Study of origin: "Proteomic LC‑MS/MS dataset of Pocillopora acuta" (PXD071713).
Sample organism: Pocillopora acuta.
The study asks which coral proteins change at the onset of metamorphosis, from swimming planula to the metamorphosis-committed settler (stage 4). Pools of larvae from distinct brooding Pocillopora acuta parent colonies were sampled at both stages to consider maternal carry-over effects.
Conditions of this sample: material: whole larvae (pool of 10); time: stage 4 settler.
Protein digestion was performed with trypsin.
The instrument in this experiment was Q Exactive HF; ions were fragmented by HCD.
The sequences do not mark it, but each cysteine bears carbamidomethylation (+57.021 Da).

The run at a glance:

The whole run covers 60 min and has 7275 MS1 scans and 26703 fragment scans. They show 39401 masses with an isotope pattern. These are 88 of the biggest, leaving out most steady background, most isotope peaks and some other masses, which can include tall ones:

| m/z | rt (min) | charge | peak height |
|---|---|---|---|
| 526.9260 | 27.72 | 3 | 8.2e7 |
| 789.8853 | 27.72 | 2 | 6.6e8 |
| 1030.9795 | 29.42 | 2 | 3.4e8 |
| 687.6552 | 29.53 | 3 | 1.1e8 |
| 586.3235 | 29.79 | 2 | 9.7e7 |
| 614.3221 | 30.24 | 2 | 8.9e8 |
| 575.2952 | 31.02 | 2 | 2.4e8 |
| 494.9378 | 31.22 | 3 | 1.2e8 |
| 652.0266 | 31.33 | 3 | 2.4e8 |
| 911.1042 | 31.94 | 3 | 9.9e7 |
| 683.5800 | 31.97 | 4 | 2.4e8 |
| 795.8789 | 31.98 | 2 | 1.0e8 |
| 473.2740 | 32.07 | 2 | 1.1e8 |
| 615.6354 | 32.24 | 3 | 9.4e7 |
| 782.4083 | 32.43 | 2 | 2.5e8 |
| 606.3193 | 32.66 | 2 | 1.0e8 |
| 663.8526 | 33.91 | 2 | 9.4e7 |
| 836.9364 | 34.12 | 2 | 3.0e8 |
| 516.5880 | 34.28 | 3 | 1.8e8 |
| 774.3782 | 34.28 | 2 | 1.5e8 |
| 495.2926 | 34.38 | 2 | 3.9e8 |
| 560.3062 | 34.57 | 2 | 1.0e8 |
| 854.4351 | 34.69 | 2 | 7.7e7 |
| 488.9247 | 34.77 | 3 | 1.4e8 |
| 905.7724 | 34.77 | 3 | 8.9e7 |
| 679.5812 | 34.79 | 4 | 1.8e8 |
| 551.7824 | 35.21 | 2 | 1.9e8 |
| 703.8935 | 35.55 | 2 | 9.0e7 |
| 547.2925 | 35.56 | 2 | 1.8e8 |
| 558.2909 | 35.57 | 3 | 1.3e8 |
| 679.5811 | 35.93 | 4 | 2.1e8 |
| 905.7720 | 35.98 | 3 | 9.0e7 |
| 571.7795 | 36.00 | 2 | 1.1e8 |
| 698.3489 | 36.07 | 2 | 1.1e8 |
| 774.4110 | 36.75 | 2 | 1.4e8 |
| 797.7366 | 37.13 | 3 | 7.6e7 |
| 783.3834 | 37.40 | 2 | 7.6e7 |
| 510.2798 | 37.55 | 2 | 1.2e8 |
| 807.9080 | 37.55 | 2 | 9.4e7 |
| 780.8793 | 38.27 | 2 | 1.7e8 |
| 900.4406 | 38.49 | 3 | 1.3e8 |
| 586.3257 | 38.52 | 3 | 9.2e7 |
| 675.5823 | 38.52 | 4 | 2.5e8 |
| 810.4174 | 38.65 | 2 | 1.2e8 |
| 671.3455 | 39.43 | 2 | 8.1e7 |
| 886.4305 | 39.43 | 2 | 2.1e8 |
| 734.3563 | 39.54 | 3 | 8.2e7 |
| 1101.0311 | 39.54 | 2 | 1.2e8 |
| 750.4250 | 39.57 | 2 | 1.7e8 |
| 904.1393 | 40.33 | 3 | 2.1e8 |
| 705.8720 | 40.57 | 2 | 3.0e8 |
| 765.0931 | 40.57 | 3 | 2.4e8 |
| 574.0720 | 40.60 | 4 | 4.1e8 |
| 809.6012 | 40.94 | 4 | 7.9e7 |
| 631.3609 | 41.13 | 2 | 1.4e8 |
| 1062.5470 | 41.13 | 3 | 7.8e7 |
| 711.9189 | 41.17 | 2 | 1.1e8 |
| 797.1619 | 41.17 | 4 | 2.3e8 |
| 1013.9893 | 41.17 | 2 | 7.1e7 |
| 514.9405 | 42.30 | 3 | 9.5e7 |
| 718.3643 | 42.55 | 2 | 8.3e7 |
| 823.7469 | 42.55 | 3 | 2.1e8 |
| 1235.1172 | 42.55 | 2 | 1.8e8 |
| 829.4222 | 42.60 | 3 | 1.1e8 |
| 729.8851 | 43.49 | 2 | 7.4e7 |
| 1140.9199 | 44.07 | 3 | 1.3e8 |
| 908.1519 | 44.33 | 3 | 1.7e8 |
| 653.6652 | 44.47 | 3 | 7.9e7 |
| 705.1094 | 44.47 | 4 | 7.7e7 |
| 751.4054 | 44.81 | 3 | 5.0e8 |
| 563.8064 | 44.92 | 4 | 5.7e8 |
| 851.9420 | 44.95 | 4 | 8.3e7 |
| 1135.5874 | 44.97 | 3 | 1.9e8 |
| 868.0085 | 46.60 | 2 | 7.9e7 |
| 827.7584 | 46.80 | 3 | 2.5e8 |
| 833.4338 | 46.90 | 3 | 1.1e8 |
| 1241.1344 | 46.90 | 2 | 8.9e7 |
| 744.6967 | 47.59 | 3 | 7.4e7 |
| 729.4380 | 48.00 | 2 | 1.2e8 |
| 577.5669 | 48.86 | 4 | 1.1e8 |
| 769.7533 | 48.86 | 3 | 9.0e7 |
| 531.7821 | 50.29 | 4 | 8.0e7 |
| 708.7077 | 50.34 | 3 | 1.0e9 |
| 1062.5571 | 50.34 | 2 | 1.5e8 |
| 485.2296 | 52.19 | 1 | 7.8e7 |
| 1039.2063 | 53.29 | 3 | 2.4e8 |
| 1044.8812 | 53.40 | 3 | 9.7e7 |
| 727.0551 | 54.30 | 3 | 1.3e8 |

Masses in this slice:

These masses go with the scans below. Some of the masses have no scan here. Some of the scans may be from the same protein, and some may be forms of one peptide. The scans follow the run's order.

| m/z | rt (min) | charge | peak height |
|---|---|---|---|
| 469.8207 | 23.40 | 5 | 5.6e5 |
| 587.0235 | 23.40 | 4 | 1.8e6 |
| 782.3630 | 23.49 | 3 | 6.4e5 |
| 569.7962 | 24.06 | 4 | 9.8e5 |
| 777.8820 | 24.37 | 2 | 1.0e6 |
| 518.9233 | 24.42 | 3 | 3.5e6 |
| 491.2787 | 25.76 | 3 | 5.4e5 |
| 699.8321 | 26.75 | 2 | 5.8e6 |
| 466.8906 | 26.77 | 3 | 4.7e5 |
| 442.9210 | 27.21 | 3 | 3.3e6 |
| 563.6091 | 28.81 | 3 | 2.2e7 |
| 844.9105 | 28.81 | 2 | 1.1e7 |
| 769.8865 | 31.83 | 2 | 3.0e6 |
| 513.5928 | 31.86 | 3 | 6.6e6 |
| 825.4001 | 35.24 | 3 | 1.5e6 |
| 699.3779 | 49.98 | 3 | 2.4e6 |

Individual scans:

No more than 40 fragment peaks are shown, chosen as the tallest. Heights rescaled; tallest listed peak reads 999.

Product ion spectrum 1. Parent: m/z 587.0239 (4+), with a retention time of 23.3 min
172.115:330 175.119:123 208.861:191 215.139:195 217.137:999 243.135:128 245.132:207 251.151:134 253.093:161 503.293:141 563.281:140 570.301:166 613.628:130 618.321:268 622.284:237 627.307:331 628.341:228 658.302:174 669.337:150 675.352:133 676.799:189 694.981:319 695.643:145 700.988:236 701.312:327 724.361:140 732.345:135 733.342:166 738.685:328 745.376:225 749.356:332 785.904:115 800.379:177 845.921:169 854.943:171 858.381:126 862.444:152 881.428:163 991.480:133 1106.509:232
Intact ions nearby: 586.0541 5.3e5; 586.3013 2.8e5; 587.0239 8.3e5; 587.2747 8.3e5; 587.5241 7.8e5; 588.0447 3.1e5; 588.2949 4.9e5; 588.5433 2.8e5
Peak identities: y4 503.293 | y5 +D 618.321 | y6 +M 749.356 | y7 +L 862.444 | y8 +E 991.480 | y9 +D 1106.509 | y10++ +H 622.284 | y13++ +NEI 800.379 | y17+++ 700.988 | y18+++ +L 738.685 | b2 +ML 245.132 | y6-NH3 732.345 | a2 217.137 | internal-LE-CO 215.139 | internal-LE 243.135 | internal-IH 251.151 | internal-HD 253.093
Putative peptide: MLEDEKNEIHDELMDNNKK
Match confidence: very strong
Lower-ranked matches: n/a

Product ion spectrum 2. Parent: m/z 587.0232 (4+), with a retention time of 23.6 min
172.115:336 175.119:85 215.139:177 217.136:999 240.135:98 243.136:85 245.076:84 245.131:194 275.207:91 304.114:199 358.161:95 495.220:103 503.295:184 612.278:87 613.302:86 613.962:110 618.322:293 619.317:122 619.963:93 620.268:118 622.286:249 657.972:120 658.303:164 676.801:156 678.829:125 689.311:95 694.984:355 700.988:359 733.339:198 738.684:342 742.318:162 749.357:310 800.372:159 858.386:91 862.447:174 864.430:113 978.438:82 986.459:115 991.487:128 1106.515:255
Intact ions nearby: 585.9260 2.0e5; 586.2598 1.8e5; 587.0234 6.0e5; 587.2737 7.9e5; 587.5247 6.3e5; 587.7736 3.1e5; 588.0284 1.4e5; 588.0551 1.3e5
Same precursor as scan 1 and at about the same time. Recurring here: that scan's y6, y7, y8, y9, y10++, y13++, y17+++ and y18+++.
Peak identities: y2 +KK 275.207 | y4 +NN 503.295 | y5 +D 618.322 | y6 +M 749.357 | y7 +L 862.447 | y8 +E 991.487 | y9 +D 1106.515 | y10++ +H 622.286 | y11++ +I 678.829 | y13++ +NE 800.372 | y14++ +K 864.430 | y16++ +DE 986.459 | y16+++ 657.972 | y17+++ +E 700.988 | y18+++ +L 738.684 | b2 +ML 245.131 | b8++ 495.220 | b12++ 742.318 | a2 217.136 | internal-LE-CO 215.139 | internal-LE 243.136 | internal-ED 245.076 | internal-LED 358.161 | y16+++ 13C 658.303
Putative peptide: MLEDEKNEIHDELMDNNKK
Match confidence: very strong
Lower-ranked matches: n/a

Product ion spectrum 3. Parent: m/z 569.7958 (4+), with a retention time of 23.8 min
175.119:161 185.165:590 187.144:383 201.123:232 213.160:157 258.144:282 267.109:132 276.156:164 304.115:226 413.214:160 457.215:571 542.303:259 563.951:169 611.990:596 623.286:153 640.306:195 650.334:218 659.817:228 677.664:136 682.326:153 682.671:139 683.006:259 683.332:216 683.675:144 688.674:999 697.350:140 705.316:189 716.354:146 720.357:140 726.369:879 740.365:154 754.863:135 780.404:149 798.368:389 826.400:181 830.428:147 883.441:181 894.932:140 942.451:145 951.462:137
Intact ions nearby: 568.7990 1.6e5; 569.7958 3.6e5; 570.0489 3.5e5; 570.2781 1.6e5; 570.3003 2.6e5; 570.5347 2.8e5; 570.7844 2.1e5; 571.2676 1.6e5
Peak identities: y2 +EK 276.156 | y3 +H 413.214 | y15+++ 611.990 | y16+++ +D 650.334 | y17+++ +D 688.674 | y18+++ +I 726.369 | b2 +VI 213.160 | y2-H2O 258.144 | a2 185.165
Putative peptide: VIDDLRN[+0.9840]TIREHEGTIHEK
Match confidence: weak
Lower-ranked matches: VIDDLRNTIREHEGTIHEK isolated at M+1 (very weak)
The 1 Da shift has two readings: isotope or deamidation.

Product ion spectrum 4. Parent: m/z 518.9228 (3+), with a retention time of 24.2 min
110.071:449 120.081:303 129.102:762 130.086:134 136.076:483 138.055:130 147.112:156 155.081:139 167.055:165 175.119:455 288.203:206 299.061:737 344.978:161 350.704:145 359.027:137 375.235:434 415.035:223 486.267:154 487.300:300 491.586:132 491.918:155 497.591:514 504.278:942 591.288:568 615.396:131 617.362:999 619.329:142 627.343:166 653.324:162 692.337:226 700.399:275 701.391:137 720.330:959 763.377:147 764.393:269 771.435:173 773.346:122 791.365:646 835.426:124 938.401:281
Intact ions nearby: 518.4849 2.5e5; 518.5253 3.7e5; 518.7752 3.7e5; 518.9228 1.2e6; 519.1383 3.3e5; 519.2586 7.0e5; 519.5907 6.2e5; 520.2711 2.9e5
Peak identities: y1 +R 175.119 | y2 +L 288.203 | y3 +S 375.235 | y4 +E 504.278 | y5 +I 617.362 | y6 +M[+15.9949] 764.393 | y7 +A 835.426 | b5 591.288 | b6 +E 720.330 | b7 +A 791.365 | b8 +M[+15.9949] 938.401 | y4-H2O 486.267 | y6-CH4SO 700.399 | y7-CH4SO 771.435 | a6 692.337 | a7 763.377 | precursor-CH4SO+++ 497.591 | imm. Y 136.076
Putative peptide: RYAEAEAM[+15.9949]IESLR
Match confidence: very strong
Lower-ranked matches: n/a

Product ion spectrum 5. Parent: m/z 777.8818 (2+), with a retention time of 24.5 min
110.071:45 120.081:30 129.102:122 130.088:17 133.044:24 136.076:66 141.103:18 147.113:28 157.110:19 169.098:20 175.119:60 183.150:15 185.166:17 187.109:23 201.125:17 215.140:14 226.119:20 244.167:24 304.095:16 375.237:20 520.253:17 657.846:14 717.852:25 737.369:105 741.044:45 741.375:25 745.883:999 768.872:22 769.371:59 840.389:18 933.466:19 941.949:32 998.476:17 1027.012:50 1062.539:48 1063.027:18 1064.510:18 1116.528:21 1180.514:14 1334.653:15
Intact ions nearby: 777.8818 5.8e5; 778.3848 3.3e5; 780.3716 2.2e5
Peak identities: y1 +R 175.119 | y3 +SL 375.237 | b4 520.253 | b10 1180.514 | y1-H2O 157.110 | y12-CH4SO 1334.653 | b10-CH4SO 1116.528 | precursor-CH4SO++ 745.883 | precursor-H2O++ 768.872 | precursor-NH3++ 769.371 | imm. Y 136.076
Putative peptide: RYAEAEAM[+15.9949]IESLR
Match confidence: strong
Lower-ranked matches: n/a

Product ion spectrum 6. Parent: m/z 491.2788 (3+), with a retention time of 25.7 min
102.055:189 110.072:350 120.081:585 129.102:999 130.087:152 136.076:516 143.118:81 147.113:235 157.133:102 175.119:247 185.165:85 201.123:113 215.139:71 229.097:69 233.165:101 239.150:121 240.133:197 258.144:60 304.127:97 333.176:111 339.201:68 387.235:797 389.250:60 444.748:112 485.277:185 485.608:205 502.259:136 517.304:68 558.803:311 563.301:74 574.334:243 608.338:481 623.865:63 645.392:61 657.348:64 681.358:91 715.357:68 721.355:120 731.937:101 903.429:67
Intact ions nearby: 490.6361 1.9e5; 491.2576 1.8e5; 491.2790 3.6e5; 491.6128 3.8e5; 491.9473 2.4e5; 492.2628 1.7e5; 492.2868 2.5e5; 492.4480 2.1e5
Peak identities: y1 +R 175.119 | y3 +TI 389.250 | y6++ +LRN[+0.9840] 387.235 | y7++ +D 444.748 | y8++ +D 502.259 | y9++ +I 558.803 | y10++ +V 608.338 | b2-H2O 239.150 | b2-NH3 240.133 | b2-H2O++ 120.081 | b3-NH3 339.201 | b6-H2O 681.358 | precursor-H2O+++ 485.277 | precursor-NH3+++ 485.608 | internal-TI 215.139
Putative peptide: QKVIDDLRN[+0.9840]TIR
Match confidence: very strong
Lower-ranked matches: n/a

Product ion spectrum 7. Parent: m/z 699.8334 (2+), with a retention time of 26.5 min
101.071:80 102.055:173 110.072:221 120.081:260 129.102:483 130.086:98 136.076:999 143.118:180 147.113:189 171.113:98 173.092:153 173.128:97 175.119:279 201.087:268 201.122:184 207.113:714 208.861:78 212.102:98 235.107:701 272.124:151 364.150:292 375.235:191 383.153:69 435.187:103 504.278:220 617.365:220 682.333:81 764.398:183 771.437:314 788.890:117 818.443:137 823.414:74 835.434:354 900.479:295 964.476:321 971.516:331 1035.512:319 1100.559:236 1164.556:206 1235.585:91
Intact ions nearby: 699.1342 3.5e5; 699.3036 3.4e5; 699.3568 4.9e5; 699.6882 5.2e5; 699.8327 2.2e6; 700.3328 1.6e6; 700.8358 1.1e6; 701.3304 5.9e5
Against scan 4, the neutral mass is about 156.09 Da lighter. The peaks in common include scan 4's y1, y3, y4, y5, y6 and y7. Moved by the same mass: that scan's b5 to 435.187 (b4 here).
Peak identities: y1 +R 175.119 | y3 +SL 375.235 | y4 +E 504.278 | y5 +I 617.365 | y6 +M[+15.9949] 764.398 | y7 +A 835.434 | y8 +E 964.476 | y9 +A 1035.512 | y10 +E 1164.556 | y11 +A 1235.585 | b2 +YA 235.107 | b3 +E 364.150 | b4 +A 435.187 | y7-CH4SO 771.437 | y8-CH4SO 900.479 | y9-CH4SO 971.516 | y10-CH4SO 1100.559 | a2 207.113 | internal-AE-CO 173.092 | internal-SL-CO 173.128 | internal-AE 201.087 | internal-SL 201.122 | internal-AEA 272.124 | imm. E 102.055 | imm. Y 136.076
Putative peptide: YAEAEAM[+15.9949]IESLR
Match confidence: very strong
Lower-ranked matches: n/a

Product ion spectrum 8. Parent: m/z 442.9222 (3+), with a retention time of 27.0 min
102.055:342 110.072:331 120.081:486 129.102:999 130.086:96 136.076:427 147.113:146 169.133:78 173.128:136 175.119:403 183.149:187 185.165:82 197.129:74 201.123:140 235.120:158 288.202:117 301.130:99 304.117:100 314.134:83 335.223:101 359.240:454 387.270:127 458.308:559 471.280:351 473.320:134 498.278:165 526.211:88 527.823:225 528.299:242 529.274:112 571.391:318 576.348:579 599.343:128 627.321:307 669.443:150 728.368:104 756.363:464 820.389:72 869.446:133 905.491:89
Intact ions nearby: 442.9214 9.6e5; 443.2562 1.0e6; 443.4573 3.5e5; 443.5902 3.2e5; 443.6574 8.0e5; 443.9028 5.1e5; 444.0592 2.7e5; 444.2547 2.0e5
Peak identities: y1 +R 175.119 | y2 +I 288.202 | y3 +A 359.240 | y4 +V 458.308 | y5 +L 571.391 | b4 498.278 | b5 +E 627.321 | b6 +E 756.363 | b7 +L 869.446 | a6 728.368 | imm. E 102.055
Putative peptide: NRLNEELVAIR
Match confidence: very strong
Lower-ranked matches: n/a

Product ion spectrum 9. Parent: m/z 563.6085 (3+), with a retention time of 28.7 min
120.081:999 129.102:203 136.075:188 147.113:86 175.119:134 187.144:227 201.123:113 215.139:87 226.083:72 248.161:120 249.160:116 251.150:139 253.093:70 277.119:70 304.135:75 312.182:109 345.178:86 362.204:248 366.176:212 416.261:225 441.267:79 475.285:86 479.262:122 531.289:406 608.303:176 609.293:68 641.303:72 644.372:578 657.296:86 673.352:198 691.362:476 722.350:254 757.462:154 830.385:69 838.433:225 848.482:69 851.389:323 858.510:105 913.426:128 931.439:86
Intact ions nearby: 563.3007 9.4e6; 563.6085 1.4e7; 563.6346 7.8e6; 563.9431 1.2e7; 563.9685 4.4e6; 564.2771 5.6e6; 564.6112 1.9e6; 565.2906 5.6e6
Peak identities: y1 +K 147.113 | y2 +T 248.161 | y3 +N 362.204 | y4 +I 475.285 | y6 +ES 691.362 | y7 +F 838.433 | b2 +IH 251.150 | b3 +D 366.176 | b4 +L 479.262 | b5 +E 608.303 | b6 +N 722.350 | b7 +E 851.389 | y1-H2O 129.102 | y3-NH3 345.178 | y6-H2O 673.352 | internal-SI 201.123 | internal-HD 253.093 | internal-EF 277.119 | imm. F 120.081
Putative peptide: IHDLENEFESINTK
Match confidence: very strong
Lower-ranked matches: n/a
Probable co-eluting peptide: TLKENDETILDLQR (3+), giving y1 175.119 | b2 215.139 | y3 416.261 | y4 531.289 | y5 644.372 | y6 757.462 | b7 830.385 | y7 858.510 | b8 931.439

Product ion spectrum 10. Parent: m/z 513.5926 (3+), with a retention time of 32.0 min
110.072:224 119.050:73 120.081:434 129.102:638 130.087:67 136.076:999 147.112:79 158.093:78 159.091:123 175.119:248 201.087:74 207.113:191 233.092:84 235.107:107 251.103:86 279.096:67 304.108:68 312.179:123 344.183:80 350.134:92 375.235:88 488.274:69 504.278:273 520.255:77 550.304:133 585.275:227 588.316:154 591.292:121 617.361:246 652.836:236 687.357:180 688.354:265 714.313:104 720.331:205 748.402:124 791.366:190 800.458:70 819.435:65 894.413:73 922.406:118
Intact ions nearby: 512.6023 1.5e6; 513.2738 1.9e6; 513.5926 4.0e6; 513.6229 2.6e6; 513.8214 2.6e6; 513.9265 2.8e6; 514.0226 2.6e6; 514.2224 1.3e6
Relative to scan 4, this peptide measures about 15.99 Da lighter. Shared peaks include that scan's b5, b6, b7, y1, y3, y4 and y5. Shifted by that mass: scan 4's b8 to 922.406, y6 to 748.402, y7 to 819.435.
Peak identities: y1 +R 175.119 | y3 +SL 375.235 | y4 +E 504.278 | y5 +I 617.361 | y6 +M 748.402 | y7 +A 819.435 | b4 520.255 | b5 +A 591.292 | b6 +E 720.331 | b7 +A 791.366 | b8 +M 922.406 | y1-NH3 158.093 | a8 894.413 | internal-AE 201.087 | internal-YA-CO 207.113 | internal-YA 235.107 | imm. Y 136.076
Putative peptide: RYAEAEAMIESLR
Match confidence: very strong
Lower-ranked matches: n/a

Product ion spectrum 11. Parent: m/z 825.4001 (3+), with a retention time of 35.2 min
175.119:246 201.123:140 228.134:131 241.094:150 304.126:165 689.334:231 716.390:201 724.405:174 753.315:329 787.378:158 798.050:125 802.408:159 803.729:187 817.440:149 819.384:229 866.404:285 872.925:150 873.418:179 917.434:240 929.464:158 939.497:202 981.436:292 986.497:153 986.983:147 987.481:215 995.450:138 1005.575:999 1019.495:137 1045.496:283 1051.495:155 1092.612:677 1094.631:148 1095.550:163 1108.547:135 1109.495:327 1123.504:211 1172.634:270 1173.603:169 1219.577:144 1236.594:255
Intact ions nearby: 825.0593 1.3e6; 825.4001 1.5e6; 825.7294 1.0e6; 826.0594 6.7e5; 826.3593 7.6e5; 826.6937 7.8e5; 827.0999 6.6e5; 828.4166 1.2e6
Peak identities: y1 +R 175.119 | y8 981.436 | y9 +Q 1109.495 | y15++ 929.464 | y16++ +D 986.983 | y17++ +E 1051.495 | b7 753.315 | b8 +I 866.404 | b9 +E 995.450 | b10 +Q 1123.504 | b11 +L 1236.594 | y7-CH4SO 802.408 | y8-CH4SO 917.434 | y9-CH4SO 1045.496 | y17-CH4SO++ 1019.495 | b3-H2O 241.094 | b11-NH3 1219.577 | precursor-CH4SO+++ 803.729 | precursor-NH3+++ 819.384 | y16++ 13C 987.481
Putative peptide: NGSLEDHIEQLKQDLSQSEM[+15.9949]R isolated at M+1
Match confidence: strong
Lower-ranked matches: n/a

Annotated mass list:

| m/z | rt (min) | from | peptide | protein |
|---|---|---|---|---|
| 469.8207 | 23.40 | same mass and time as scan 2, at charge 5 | MLEDEKNEIHDELMDNNKK | Uncharacterized protein (A0A3M6T619) |
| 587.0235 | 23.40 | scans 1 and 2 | MLEDEKNEIHDELMDNNKK | Uncharacterized protein (A0A3M6T619) |
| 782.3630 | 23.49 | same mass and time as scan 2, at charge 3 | MLEDEKNEIHDELMDNNKK | Uncharacterized protein (A0A3M6T619) |
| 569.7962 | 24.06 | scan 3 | VIDDLRN[+0.9840]TIREHEGTIHEK (uncertain) | Uncharacterized protein (A0A3M6T619), if the peptide is right |
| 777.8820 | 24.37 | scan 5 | RYAEAEAM[+15.9949]IESLR | Uncharacterized protein (A0A3M6T619) |
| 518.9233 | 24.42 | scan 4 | RYAEAEAM[+15.9949]IESLR | Uncharacterized protein (A0A3M6T619) |
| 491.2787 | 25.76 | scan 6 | QKVIDDLRN[+0.9840]TIR | Uncharacterized protein (A0A3M6T619) |
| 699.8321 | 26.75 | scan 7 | YAEAEAM[+15.9949]IESLR | Uncharacterized protein (A0A3M6T619) |
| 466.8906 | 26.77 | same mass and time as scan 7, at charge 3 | YAEAEAM[+15.9949]IESLR | Uncharacterized protein (A0A3M6T619) |
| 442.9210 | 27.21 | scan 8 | NRLNEELVAIR | Uncharacterized protein (A0A3M6T619) |
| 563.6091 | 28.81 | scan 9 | IHDLENEFESINTK | Uncharacterized protein (A0A3M6T619) |
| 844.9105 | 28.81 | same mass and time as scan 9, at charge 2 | IHDLENEFESINTK | Uncharacterized protein (A0A3M6T619) |
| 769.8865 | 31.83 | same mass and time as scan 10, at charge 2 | RYAEAEAMIESLR | Uncharacterized protein (A0A3M6T619) |
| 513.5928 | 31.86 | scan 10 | RYAEAEAMIESLR | Uncharacterized protein (A0A3M6T619) |
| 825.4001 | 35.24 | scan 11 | NGSLEDHIEQLKQDLSQSEM[+15.9949]R isolated at M+1 | Uncharacterized protein (A0A3M6T619) |
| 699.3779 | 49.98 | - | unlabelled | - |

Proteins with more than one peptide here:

- Scans 1, 2, 4, 5, 6, 7, 8, 9, 10 and 11: 7 peptides of Uncharacterized protein (pdam_00001018, A0A3M6T619, Pocillopora damicornis). These scans cover residues 106-116, 308-328, 349-361, 406-419, 564-575 and 597-615 of its 2782 residues. Scan 3 may belong here too.